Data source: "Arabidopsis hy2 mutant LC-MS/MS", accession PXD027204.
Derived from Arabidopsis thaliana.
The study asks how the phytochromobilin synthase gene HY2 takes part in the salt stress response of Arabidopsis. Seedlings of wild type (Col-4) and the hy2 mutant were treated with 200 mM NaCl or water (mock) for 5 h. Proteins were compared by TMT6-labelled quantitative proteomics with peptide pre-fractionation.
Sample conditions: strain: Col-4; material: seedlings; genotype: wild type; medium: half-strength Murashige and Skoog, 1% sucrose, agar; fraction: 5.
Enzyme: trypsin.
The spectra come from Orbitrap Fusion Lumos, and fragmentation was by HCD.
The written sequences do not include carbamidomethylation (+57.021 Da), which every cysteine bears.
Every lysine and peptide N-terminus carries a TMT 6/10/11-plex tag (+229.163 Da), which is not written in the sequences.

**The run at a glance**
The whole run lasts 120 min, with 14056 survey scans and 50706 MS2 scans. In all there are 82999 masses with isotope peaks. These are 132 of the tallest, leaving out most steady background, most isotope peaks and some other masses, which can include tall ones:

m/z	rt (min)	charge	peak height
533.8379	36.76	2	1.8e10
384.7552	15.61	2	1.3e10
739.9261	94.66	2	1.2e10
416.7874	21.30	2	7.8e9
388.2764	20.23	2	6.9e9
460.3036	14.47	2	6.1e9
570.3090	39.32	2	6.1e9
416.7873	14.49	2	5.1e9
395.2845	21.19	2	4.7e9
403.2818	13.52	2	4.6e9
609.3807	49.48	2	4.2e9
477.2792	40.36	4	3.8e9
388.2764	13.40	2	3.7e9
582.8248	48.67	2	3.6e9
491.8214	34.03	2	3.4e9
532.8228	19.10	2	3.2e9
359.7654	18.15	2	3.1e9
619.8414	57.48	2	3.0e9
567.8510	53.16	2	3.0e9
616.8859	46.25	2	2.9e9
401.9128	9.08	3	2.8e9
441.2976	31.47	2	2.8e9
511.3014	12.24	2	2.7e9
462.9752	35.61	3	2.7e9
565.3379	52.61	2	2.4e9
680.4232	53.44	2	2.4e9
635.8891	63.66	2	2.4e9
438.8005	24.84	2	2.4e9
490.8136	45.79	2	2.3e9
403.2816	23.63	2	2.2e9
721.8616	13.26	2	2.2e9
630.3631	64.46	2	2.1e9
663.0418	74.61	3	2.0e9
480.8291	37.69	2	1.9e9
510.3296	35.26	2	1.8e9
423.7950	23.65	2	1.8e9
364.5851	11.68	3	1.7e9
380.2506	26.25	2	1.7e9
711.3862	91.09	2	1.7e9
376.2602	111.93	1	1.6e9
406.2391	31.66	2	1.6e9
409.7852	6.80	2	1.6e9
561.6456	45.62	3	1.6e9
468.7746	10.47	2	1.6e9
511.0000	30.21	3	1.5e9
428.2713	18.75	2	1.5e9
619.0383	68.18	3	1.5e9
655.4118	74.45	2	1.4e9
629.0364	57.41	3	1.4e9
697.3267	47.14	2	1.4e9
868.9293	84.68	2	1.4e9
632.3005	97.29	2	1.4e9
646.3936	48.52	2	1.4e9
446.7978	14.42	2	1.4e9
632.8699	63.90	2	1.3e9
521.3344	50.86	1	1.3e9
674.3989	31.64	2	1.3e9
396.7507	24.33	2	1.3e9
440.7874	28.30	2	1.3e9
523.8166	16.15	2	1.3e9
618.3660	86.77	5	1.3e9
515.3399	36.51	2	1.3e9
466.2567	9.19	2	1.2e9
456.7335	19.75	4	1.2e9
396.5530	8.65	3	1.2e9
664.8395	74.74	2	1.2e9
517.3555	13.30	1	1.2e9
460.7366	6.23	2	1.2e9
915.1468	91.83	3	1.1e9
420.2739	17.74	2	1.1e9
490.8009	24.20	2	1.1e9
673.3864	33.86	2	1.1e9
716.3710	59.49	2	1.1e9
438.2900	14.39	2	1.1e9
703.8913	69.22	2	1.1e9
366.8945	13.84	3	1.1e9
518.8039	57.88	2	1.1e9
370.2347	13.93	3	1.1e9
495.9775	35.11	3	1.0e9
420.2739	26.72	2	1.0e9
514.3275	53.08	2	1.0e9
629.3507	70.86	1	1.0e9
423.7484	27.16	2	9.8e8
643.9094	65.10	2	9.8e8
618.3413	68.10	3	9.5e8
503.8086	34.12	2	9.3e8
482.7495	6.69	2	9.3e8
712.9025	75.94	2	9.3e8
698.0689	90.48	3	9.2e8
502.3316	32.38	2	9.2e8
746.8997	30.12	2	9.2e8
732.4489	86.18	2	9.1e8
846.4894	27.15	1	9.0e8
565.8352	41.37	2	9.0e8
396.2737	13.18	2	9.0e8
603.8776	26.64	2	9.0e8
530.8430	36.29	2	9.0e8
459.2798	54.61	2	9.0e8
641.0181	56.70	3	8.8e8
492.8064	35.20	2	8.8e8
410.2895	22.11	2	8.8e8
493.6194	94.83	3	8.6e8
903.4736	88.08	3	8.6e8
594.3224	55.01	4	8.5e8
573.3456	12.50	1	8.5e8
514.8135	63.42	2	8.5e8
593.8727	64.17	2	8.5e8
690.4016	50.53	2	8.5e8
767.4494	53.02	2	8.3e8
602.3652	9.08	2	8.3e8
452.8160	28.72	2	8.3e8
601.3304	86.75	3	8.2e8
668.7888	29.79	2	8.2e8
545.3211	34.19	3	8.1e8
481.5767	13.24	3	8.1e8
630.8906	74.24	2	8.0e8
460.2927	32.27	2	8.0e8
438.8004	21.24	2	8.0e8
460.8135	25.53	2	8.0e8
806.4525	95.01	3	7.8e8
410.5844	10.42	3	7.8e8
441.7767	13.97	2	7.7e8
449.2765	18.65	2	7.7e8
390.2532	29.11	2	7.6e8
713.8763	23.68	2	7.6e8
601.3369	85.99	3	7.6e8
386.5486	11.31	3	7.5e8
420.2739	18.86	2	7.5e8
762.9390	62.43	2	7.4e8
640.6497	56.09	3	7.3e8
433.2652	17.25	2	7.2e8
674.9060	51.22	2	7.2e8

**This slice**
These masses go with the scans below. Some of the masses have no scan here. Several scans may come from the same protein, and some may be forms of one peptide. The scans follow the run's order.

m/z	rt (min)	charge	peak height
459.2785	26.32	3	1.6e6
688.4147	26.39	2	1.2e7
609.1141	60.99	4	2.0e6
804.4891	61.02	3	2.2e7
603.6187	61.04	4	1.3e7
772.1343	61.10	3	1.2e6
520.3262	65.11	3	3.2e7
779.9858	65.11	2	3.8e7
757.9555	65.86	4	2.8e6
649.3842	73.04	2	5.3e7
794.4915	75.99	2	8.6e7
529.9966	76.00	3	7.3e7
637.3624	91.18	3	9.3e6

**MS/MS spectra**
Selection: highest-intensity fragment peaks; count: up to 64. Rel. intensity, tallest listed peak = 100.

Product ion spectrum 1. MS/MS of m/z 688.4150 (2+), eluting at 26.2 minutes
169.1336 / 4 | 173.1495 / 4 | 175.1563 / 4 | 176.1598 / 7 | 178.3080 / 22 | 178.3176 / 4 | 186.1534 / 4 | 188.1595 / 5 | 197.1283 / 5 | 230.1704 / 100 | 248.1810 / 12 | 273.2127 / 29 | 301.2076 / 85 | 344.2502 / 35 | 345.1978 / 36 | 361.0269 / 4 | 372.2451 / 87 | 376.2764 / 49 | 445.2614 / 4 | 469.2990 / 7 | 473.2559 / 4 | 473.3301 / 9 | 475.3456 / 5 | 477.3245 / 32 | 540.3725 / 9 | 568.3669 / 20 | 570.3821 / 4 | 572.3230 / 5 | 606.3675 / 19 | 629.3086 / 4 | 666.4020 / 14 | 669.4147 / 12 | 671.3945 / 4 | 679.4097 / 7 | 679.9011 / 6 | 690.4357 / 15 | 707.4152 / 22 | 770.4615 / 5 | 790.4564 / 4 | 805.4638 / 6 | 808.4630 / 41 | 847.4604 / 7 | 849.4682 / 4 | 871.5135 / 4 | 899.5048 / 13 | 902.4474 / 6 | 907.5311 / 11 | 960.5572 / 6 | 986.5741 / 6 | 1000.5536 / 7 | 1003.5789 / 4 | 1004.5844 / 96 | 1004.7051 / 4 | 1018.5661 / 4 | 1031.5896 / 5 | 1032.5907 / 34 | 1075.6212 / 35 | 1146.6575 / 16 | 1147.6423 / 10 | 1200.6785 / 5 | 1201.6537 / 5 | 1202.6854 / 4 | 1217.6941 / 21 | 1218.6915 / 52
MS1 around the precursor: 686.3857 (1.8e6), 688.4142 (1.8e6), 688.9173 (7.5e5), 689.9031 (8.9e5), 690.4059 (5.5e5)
Match: AAPVTTETK
Estimated confidence: very strong, 99%
Alternatives: n/a
Protein: Patellin-2 (PATL2, Q56ZI2)
Peaks accounted for: [(169.1336, "internal PV-CO"), (197.1283, "internal PV"), (230.1704, "whole tag"), (273.2127, "a(1)"), (301.2076, "b(1)"), (344.2502, "a(2)"), (372.2451, "b(2)"), (376.2764, "y(1)"), (445.2614, "y(6)-H2O(2+)"), (469.2990, "b(3)"), (477.3245, "y(2)"), (540.3725, "a(4)"), (568.3669, "b(4)"), (606.3675, "y(3)"), (669.4147, "b(5)"), (679.4097, "precursor-H2O(2+)"), (679.9011, "precursor-NH3(2+)"), (707.4152, "y(4)"), (770.4615, "b(6)"), (790.4564, "y(5)-H2O"), (808.4630, "y(5)"), (871.5135, "a(7)"), (899.5048, "b(7)"), (907.5311, "y(6)"), (986.5741, "y(7)-H2O"), (1000.5536, "b(8)"), (1004.5844, "y(7)"), (1075.6212, "y(8)")]

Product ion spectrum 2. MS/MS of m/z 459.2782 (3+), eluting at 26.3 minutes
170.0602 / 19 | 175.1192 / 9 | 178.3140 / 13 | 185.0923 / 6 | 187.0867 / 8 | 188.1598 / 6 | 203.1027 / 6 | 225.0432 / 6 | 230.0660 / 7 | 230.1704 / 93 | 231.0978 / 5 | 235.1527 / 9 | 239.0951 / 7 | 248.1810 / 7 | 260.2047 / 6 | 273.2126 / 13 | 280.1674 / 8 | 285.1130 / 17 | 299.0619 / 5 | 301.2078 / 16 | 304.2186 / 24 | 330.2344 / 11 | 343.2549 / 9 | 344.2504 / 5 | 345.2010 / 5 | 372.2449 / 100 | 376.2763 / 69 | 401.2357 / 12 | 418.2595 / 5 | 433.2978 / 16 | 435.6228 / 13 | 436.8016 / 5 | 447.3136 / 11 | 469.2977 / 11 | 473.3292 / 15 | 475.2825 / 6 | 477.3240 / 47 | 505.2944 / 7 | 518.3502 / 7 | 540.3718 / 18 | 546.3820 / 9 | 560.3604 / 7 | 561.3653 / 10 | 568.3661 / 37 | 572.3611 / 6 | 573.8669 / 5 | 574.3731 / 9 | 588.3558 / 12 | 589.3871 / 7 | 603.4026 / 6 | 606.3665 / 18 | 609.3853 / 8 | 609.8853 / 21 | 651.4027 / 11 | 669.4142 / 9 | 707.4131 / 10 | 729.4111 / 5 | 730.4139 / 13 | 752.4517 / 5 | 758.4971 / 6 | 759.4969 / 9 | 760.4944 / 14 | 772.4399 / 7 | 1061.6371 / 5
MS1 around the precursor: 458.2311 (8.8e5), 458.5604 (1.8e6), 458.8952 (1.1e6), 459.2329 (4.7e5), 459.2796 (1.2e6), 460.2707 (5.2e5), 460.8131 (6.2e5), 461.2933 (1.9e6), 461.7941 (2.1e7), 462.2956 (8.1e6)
Same neutral mass as scan 1, at another charge and at about the same time. Shared peaks include that scan's b(2), b(3), b(4), b(5), y(1), y(2), y(3) and y(4).
Match: AAPVTTETK
Estimated confidence: very strong, 99%
Alternatives: n/a
Protein: Patellin-2 (PATL2, Q56ZI2)
Peaks accounted for: [(185.0923, "internal TT-H2O"), (203.1027, "internal TT"), (230.1704, "whole tag"), (231.0978, "internal TE"), (273.2126, "a(1)"), (301.2078, "b(1)"), (344.2504, "a(2)"), (372.2449, "b(2)"), (376.2763, "y(1)"), (469.2977, "b(3)"), (477.3240, "y(2)"), (540.3718, "a(4)"), (568.3661, "b(4)"), (588.3558, "y(3)-H2O"), (606.3665, "y(3)"), (651.4027, "b(5)-H2O"), (669.4142, "b(5)"), (707.4131, "y(4)"), (752.4517, "b(6)-H2O")]

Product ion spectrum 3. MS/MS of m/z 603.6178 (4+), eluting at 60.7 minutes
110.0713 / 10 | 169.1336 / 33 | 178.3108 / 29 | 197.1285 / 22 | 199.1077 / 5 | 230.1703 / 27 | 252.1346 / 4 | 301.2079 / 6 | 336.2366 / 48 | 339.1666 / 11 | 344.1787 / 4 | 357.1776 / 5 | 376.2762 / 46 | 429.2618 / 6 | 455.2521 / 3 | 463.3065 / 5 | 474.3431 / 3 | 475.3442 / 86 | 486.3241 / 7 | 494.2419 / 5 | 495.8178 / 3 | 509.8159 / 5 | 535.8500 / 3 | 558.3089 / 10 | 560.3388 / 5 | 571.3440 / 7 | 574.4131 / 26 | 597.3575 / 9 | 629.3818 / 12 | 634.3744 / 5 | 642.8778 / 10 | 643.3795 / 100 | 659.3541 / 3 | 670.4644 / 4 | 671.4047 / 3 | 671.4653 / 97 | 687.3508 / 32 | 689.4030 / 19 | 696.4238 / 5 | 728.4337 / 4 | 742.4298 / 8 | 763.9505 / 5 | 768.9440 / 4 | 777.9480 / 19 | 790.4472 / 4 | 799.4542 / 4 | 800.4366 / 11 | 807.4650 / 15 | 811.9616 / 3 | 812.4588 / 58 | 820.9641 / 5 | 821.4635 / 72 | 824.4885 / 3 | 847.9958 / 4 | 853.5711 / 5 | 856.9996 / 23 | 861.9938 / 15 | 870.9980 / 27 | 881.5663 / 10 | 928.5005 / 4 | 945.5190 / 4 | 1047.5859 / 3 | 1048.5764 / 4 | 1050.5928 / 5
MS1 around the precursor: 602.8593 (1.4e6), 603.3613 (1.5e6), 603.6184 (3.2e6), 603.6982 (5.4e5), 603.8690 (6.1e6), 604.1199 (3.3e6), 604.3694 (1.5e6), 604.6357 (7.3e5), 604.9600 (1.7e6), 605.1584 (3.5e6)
Match: AQEEIQKPTASVPVVK
Estimated confidence: very strong, 99%
Alternatives: n/a
Protein: Patellin-2 (PATL2, Q56ZI2)
Peaks accounted for: [(169.1336, "internal VP-CO"), (197.1285, "internal VP"), (199.1077, "internal PT"), (230.1703, "whole tag"), (301.2079, "b(1)"), (336.2366, "y(4)(2+)"), (357.1776, "internal PTAS"), (376.2762, "y(1)"), (429.2618, "b(2)"), (475.3442, "y(2)"), (486.3241, "internal QK"), (558.3089, "b(3)"), (574.4131, "y(3)"), (634.3744, "b(7)-H2O(2+)"), (643.3795, "b(7)(2+)"), (659.3541, "a(4)"), (671.4653, "y(4)"), (687.3508, "b(4)"), (742.4298, "b(9)(2+)"), (768.9440, "b(10)-H2O(2+)"), (777.9480, "b(10)(2+)"), (800.4366, "b(5)"), (812.4588, "b(11)-H2O(2+)"), (821.4635, "b(11)(2+)"), (861.9938, "b(12)-H2O(2+)"), (870.9980, "b(12)(2+)"), (928.5005, "b(6)")]

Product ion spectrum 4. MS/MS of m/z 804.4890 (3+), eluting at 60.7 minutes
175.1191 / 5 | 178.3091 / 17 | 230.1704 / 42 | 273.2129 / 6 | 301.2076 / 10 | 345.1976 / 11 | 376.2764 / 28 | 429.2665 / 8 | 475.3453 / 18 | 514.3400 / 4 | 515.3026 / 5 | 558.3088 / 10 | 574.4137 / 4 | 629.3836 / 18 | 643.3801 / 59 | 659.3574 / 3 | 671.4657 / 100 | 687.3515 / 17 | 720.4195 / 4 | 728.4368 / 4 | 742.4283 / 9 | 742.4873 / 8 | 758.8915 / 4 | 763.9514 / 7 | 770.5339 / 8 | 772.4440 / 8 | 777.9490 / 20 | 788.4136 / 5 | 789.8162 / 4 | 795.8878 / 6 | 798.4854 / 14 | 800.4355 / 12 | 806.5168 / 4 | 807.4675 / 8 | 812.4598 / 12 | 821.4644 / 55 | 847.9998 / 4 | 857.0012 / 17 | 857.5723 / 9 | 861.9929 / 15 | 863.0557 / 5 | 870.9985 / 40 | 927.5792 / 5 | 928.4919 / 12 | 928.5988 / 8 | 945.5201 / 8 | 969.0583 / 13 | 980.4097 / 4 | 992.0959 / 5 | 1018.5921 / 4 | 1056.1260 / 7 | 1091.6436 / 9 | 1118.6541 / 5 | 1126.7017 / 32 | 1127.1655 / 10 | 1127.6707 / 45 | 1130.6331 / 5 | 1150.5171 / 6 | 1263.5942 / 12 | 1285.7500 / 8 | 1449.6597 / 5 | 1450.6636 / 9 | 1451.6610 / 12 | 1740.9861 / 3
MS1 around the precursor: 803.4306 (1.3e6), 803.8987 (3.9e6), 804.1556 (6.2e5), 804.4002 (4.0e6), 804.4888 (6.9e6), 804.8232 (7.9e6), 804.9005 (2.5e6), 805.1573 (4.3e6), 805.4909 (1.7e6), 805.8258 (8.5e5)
The same neutral mass as scan 3, in a different charge state and at about the same time. The peaks in common include that scan's b(9)(2+), b(10)(2+), b(11)(2+), b(12)(2+), y(1), y(2), y(3) and y(4).
Match: AQEEIQKPTASVPVVK
Estimated confidence: very strong, 99%
Alternatives: n/a
Protein: Patellin-2 (PATL2, Q56ZI2)
Peaks accounted for: [(230.1704, "whole tag"), (273.2129, "a(1)"), (301.2076, "b(1)"), (376.2764, "y(1)"), (429.2665, "b(2)"), (475.3453, "y(2)"), (558.3088, "b(3)"), (574.4137, "y(3)"), (643.3801, "b(7)(2+)"), (659.3574, "a(4)"), (671.4657, "y(4)"), (687.3515, "b(4)"), (742.4283, "b(9)(2+)"), (742.4873, "y(10)(2+)"), (770.5339, "y(5)"), (772.4440, "a(5)"), (777.9490, "b(10)(2+)"), (798.4854, "precursor-H2O(3+)"), (800.4355, "b(5)"), (806.5168, "y(11)(2+)"), (812.4598, "b(11)-H2O(2+)"), (821.4644, "b(11)(2+)"), (857.5723, "y(6)"), (861.9929, "b(12)-H2O(2+)"), (863.0557, "y(12)(2+)"), (870.9985, "b(12)(2+)"), (927.5792, "y(13)(2+)"), (928.4919, "b(6)"), (928.5988, "y(7)"), (969.0583, "b(14)(2+)"), (992.0959, "y(14)(2+)"), (1018.5921, "b(15)(2+)"), (1056.1260, "y(15)(2+)"), (1126.7017, "y(9)"), (1285.7500, "b(7)"), (1740.9861, "b(12)")]

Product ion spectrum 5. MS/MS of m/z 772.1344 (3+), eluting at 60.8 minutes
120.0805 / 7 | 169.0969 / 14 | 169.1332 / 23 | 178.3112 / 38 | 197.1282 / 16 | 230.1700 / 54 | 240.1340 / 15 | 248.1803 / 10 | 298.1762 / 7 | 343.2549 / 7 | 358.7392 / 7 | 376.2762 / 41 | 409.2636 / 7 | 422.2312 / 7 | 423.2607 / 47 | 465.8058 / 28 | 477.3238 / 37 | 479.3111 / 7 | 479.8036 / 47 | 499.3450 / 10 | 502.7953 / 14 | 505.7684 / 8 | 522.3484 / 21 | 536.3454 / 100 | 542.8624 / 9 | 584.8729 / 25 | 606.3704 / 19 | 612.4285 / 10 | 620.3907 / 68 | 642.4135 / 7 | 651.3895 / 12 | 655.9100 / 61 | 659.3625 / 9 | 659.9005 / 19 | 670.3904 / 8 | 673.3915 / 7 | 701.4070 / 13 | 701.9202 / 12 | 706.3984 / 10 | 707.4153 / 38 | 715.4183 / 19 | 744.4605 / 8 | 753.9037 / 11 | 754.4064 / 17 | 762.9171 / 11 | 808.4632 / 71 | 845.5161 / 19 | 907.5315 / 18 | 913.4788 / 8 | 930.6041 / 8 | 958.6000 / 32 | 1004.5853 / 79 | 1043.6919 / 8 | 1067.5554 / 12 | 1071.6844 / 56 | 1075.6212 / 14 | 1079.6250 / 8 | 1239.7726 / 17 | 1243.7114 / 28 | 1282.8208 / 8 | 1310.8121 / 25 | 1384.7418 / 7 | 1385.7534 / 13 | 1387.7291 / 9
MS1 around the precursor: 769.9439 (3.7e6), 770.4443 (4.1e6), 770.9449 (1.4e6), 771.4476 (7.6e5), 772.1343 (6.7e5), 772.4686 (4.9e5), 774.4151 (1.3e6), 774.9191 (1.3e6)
Compared with scan 1, this peptide measures about 938.57 Da heavier. Shared peaks include scan 1's y(1), y(2), y(3), y(4), y(5), y(6), y(7) and y(8). Shifted by that mass: scan 1's b(1) to 1239.7726 (b(7) here), b(2) to 1310.8121 (b(8) here).
Match: KEEILPAAPVTTETK
Estimated confidence: very strong, 99%
Alternatives: n/a
Protein: Patellin-2 (PATL2, Q56ZI2)
Peaks accounted for: [(169.0969, "internal PA"), (169.1332, "internal PV-CO"), (197.1282, "internal PV"), (230.1700, "whole tag"), (240.1340, "internal PAA"), (298.1762, "internal PVT"), (358.7392, "b(2)(2+)"), (376.2762, "y(1)"), (423.2607, "b(3)(2+)"), (477.3238, "y(2)"), (479.8036, "b(4)(2+)"), (502.7953, "y(7)(2+)"), (536.3454, "b(5)(2+)"), (584.8729, "b(6)(2+)"), (606.3704, "y(3)"), (620.3907, "b(7)(2+)"), (655.9100, "b(8)(2+)"), (670.3904, "y(11)-NH3(2+)"), (707.4153, "y(4)"), (808.4632, "y(5)"), (845.5161, "b(3)"), (907.5315, "y(6)"), (930.6041, "a(4)"), (958.6000, "b(4)"), (1004.5853, "y(7)"), (1043.6919, "a(5)"), (1071.6844, "b(5)"), (1075.6212, "y(8)"), (1239.7726, "b(7)"), (1243.7114, "y(10)"), (1282.8208, "a(8)"), (1310.8121, "b(8)")]

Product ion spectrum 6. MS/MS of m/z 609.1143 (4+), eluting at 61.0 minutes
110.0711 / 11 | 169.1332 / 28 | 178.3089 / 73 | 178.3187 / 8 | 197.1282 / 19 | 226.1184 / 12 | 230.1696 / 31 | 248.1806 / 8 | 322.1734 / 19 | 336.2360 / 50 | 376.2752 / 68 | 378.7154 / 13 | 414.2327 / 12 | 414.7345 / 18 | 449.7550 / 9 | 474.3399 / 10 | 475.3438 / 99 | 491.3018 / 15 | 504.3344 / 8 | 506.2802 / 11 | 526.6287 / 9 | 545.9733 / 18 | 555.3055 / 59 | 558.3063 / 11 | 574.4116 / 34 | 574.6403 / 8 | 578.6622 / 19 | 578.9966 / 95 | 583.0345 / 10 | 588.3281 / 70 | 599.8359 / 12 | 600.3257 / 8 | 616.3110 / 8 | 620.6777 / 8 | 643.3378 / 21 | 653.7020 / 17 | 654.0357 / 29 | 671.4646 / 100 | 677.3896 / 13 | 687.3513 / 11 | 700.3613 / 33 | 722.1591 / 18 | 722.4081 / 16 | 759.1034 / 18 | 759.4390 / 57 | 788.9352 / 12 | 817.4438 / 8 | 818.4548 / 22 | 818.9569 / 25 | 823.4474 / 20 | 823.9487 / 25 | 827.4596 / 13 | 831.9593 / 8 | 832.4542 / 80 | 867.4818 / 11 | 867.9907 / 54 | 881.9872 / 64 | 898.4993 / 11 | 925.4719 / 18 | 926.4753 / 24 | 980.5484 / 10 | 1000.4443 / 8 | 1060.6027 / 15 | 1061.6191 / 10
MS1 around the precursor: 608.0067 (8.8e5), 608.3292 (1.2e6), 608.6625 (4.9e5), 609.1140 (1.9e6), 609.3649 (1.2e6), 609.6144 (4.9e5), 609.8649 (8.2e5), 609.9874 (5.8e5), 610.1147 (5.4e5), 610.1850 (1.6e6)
Match: unidentified

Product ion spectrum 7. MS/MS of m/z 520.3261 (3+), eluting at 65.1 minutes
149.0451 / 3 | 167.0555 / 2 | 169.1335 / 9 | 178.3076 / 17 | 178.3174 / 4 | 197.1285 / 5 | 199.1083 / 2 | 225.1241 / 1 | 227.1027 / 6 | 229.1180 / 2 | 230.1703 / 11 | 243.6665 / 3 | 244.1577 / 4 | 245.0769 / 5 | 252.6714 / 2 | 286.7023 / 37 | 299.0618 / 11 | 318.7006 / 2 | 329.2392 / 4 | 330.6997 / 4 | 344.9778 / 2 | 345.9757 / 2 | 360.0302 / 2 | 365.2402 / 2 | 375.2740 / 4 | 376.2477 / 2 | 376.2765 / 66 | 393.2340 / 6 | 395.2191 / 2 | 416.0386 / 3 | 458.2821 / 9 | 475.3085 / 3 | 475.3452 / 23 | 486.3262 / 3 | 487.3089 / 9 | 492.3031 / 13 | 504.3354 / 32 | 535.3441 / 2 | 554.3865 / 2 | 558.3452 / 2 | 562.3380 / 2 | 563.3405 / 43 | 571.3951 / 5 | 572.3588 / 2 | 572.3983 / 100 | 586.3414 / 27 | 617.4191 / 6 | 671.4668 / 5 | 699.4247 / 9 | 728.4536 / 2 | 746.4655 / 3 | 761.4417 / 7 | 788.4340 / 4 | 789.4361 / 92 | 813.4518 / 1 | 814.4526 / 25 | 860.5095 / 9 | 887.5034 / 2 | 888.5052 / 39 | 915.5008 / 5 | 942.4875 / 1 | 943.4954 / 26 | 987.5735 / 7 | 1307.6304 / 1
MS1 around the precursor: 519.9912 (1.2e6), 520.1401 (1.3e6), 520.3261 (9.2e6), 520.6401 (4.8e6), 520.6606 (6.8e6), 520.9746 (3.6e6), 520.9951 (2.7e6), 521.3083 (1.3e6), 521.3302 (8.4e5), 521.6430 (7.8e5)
Match: YVAPEVVPVK
Estimated confidence: very strong, 99%
Alternatives: n/a
Protein: Patellin-2 (PATL2, Q56ZI2)
Peaks accounted for: [(169.1335, "internal VP-CO"), (197.1285, "internal VP"), (199.1083, "internal PE-CO"), (227.1027, "internal PE"), (229.1180, "internal EV"), (230.1703, "whole tag"), (286.7023, "y(3)(2+)"), (365.2402, "a(1)"), (376.2765, "y(1)"), (393.2340, "b(1)"), (475.3452, "y(2)"), (492.3031, "b(2)"), (535.3441, "a(3)"), (554.3865, "y(3)-H2O"), (563.3405, "b(3)"), (572.3983, "y(3)"), (671.4668, "y(4)"), (761.4417, "a(5)"), (789.4361, "b(5)"), (860.5095, "a(6)"), (888.5052, "b(6)"), (987.5735, "b(7)")]
Likely interfering peptide: VEQLDELQK/3 at m/z 520.64, with b(2) 458.2821, y(2) 504.3354, b(3) 586.3414, y(3) 617.4191, b(4) 699.4247, y(4) 746.4655, b(5) 814.4526, b(6) 943.4954

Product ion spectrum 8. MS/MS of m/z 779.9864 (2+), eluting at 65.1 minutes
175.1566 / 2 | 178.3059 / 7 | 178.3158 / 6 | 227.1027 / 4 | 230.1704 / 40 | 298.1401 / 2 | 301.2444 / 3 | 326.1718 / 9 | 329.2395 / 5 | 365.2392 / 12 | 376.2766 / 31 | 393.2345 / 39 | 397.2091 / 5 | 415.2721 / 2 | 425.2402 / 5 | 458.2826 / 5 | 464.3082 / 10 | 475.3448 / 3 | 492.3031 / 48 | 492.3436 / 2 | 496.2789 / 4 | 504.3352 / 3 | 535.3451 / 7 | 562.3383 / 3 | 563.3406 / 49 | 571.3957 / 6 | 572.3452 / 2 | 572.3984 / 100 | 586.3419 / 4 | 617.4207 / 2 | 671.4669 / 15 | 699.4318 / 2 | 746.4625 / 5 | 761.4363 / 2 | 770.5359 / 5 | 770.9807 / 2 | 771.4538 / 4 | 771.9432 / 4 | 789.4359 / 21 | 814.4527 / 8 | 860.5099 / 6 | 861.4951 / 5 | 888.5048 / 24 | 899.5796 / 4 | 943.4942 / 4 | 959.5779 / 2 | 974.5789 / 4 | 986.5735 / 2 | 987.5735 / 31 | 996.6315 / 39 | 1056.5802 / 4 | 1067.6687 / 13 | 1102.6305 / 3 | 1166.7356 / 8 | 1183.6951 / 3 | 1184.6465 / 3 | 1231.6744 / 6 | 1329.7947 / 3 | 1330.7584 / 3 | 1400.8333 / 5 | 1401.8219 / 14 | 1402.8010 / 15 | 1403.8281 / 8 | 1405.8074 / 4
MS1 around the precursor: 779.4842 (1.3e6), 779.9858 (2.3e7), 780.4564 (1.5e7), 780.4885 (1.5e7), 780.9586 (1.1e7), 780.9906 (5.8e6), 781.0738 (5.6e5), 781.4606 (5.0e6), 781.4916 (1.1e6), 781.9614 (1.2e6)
The same neutral mass as scan 7, at another charge and at about the same time. Recurring here: scan 7's b(3), b(5), b(6), b(7), y(1), y(2), y(3) and y(4).
Match: YVAPEVVPVK
Estimated confidence: very strong, 99%
Alternatives: n/a
Protein: Patellin-2 (PATL2, Q56ZI2)
Peaks accounted for: [(227.1027, "internal PE"), (230.1704, "whole tag"), (298.1401, "internal APE"), (326.1718, "internal PEV"), (365.2392, "a(1)"), (376.2766, "y(1)"), (393.2345, "b(1)"), (397.2091, "internal VAPE"), (425.2402, "internal PEVV"), (464.3082, "a(2)"), (475.3448, "y(2)"), (492.3031, "b(2)"), (535.3451, "a(3)"), (563.3406, "b(3)"), (572.3984, "y(3)"), (671.4669, "y(4)"), (761.4363, "a(5)"), (770.5359, "y(5)"), (770.9807, "precursor-H2O(2+)"), (789.4359, "b(5)"), (860.5099, "a(6)"), (888.5048, "b(6)"), (899.5796, "y(6)"), (959.5779, "a(7)"), (987.5735, "b(7)"), (996.6315, "y(7)"), (1067.6687, "y(8)"), (1166.7356, "y(9)"), (1183.6951, "b(9)")]
Likely interfering peptide: VEQLDELQK/2 at m/z 780.46, with b(2) 458.2826, y(2) 504.3352, b(3) 586.3419, y(3) 617.4207, y(4) 746.4625, b(5) 814.4527, y(5) 861.4951, b(6) 943.4942, y(6) 974.5789, b(7) 1056.5802, y(7) 1102.6305, b(8) 1184.6465, y(8) 1231.6744

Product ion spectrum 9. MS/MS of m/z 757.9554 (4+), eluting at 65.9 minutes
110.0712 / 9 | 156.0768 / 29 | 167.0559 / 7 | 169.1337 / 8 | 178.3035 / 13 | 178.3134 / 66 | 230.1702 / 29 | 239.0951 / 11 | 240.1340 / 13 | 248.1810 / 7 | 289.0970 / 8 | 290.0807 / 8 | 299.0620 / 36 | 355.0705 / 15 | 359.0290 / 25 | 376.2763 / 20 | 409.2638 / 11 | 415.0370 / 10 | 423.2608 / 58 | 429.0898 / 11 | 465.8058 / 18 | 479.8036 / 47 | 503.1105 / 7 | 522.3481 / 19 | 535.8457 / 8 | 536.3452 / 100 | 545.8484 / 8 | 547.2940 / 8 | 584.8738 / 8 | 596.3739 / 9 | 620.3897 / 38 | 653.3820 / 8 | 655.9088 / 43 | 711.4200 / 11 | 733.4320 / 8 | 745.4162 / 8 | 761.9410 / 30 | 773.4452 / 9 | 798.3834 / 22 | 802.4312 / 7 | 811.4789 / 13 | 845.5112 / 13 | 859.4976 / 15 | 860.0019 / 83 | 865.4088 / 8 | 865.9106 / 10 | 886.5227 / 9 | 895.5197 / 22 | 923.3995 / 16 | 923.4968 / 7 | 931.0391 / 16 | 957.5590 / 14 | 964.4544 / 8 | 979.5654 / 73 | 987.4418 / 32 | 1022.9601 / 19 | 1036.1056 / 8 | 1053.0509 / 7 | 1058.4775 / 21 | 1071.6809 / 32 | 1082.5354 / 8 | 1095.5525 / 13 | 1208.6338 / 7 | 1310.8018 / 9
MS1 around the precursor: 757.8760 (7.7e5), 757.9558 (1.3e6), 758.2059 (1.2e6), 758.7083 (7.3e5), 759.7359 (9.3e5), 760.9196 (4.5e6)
Compared with scan 5, this peptide measures about 714.41 Da heavier. Shared peaks include that scan's b(4)(2+), b(5), b(5)(2+), b(6)(2+), b(7)(2+), b(8), b(8)(2+) and y(1). Moved by the same mass, divided by the ion's charge: scan 5's y(7)(2+) to 860.0019 (y(11)(2+) here).
Match: KEEILPAAPVTTETKVEEK
Estimated confidence: very strong, 99%
Alternatives: n/a
Protein: Patellin-2 (PATL2, Q56ZI2)
Peaks accounted for: [(230.1702, "whole tag"), (240.1340, "internal PAA"), (376.2763, "y(1)"), (423.2608, "b(3)(2+)"), (479.8036, "b(4)(2+)"), (536.3452, "b(5)(2+)"), (545.8484, "y(5)(2+)"), (584.8738, "b(6)(2+)"), (596.3739, "y(6)(2+)"), (620.3897, "b(7)(2+)"), (653.3820, "y(14)(3+)"), (655.9088, "b(8)(2+)"), (711.4200, "y(8)(2+)"), (733.4320, "y(4)"), (761.9410, "y(9)(2+)"), (811.4789, "y(10)(2+)"), (845.5112, "b(3)"), (860.0019, "y(11)(2+)"), (886.5227, "y(12)-H2O(2+)"), (895.5197, "y(12)(2+)"), (931.0391, "y(13)(2+)"), (979.5654, "y(14)(2+)"), (1036.1056, "y(15)(2+)"), (1071.6809, "b(5)"), (1310.8018, "b(8)")]

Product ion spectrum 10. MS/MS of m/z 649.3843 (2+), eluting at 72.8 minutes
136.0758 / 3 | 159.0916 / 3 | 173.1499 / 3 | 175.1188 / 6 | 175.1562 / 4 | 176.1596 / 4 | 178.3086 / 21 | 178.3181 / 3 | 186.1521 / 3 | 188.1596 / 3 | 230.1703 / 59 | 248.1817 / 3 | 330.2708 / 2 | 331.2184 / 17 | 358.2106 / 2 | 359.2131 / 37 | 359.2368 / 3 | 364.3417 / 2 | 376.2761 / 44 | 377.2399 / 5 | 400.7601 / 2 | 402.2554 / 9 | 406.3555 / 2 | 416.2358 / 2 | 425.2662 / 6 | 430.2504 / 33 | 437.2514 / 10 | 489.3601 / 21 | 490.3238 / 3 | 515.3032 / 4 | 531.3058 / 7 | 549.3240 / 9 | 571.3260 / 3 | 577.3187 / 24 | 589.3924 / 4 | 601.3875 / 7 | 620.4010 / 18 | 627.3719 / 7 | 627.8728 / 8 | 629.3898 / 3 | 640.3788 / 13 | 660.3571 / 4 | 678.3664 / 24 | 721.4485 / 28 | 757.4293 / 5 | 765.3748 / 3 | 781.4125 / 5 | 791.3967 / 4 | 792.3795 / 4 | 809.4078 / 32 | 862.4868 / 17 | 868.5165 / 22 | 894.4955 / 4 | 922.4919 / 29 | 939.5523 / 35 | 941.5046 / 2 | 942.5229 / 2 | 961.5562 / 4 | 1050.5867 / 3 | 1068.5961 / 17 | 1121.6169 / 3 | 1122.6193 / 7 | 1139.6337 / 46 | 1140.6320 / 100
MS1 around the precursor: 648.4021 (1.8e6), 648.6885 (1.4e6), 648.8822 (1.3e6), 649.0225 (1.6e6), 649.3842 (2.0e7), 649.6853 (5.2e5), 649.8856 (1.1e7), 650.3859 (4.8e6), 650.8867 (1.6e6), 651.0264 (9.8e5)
Match: EAFTMLK
Estimated confidence: very strong, 99%
Alternatives: n/a
Protein: Patellin-2 (PATL2, Q56ZI2)
Peaks accounted for: [(230.1703, "whole tag"), (331.2184, "a(1)"), (359.2131, "b(1)"), (376.2761, "y(1)"), (402.2554, "a(2)"), (430.2504, "b(2)"), (489.3601, "y(2)"), (549.3240, "a(3)"), (577.3187, "b(3)"), (620.4010, "y(3)"), (640.3788, "precursor-H2O(2+)"), (660.3571, "b(4)-H2O"), (678.3664, "b(4)"), (721.4485, "y(4)"), (781.4125, "a(5)"), (791.3967, "b(5)-H2O"), (809.4078, "b(5)"), (868.5165, "y(5)"), (894.4955, "a(6)"), (922.4919, "b(6)"), (939.5523, "y(6)")]

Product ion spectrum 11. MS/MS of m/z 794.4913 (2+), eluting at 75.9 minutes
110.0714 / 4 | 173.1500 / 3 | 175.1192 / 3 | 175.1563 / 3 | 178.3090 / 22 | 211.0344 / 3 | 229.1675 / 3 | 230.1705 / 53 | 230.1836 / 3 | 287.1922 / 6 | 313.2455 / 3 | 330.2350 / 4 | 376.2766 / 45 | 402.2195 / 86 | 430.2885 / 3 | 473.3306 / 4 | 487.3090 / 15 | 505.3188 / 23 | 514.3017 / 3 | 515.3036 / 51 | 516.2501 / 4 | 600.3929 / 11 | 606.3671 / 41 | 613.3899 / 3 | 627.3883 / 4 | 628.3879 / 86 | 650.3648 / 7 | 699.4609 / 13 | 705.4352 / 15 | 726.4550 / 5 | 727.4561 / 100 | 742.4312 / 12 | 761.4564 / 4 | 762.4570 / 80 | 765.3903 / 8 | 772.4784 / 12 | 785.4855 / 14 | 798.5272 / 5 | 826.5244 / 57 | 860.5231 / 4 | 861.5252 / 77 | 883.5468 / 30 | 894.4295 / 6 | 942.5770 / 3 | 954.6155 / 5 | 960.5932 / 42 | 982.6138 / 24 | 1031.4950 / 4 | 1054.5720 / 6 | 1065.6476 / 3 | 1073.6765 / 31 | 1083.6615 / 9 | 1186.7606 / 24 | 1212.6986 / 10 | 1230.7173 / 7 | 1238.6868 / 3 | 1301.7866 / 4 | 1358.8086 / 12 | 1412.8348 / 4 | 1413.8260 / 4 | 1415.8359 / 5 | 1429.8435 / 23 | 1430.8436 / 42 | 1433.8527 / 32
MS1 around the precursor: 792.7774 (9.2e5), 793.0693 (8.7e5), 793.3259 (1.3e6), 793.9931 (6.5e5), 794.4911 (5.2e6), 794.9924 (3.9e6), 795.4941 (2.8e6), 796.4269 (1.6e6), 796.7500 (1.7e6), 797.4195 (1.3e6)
Match: GDILVVGVTEK
Estimated confidence: very strong, 99%
Alternatives: n/a
Protein: Leucine aminopeptidase 1 (LAP1, P30184)
Peaks accounted for: [(230.1705, "whole tag"), (287.1922, "b(1)"), (376.2766, "y(1)"), (402.2195, "b(2)"), (487.3090, "a(3)"), (505.3188, "y(2)"), (515.3036, "b(3)"), (600.3929, "a(4)"), (606.3671, "y(3)"), (628.3879, "b(4)"), (699.4609, "a(5)"), (705.4352, "y(4)"), (727.4561, "b(5)"), (762.4570, "y(5)"), (785.4855, "precursor-H2O(2+)"), (798.5272, "a(6)"), (826.5244, "b(6)"), (861.5252, "y(6)"), (883.5468, "b(7)"), (942.5770, "y(7)-H2O"), (954.6155, "a(8)"), (960.5932, "y(7)"), (982.6138, "b(8)"), (1065.6476, "b(9)-H2O"), (1073.6765, "y(8)"), (1083.6615, "b(9)"), (1186.7606, "y(9)"), (1212.6986, "b(10)"), (1301.7866, "y(10)")]

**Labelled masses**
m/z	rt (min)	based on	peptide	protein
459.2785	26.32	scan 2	AAPVTTETK	PATL2
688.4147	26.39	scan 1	AAPVTTETK	PATL2
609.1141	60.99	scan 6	not assigned	-
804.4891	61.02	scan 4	AQEEIQKPTASVPVVK	PATL2
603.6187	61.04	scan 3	AQEEIQKPTASVPVVK	PATL2
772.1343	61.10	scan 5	KEEILPAAPVTTETK	PATL2
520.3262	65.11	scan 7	YVAPEVVPVK	PATL2
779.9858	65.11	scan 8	YVAPEVVPVK	PATL2
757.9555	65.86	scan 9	KEEILPAAPVTTETKVEEK	PATL2
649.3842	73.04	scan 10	EAFTMLK	PATL2
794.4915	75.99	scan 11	GDILVVGVTEK	LAP1
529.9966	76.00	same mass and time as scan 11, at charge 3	GDILVVGVTEK	LAP1
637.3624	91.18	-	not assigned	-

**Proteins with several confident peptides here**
- Scans 1, 2, 3, 4, 5, 7, 8, 9 and 10: 6 peptides of Patellin-2 (PATL2, Q56ZI2). These scans cover residues 2-17, 211-229, 381-387 and 558-567 of its 683 residues.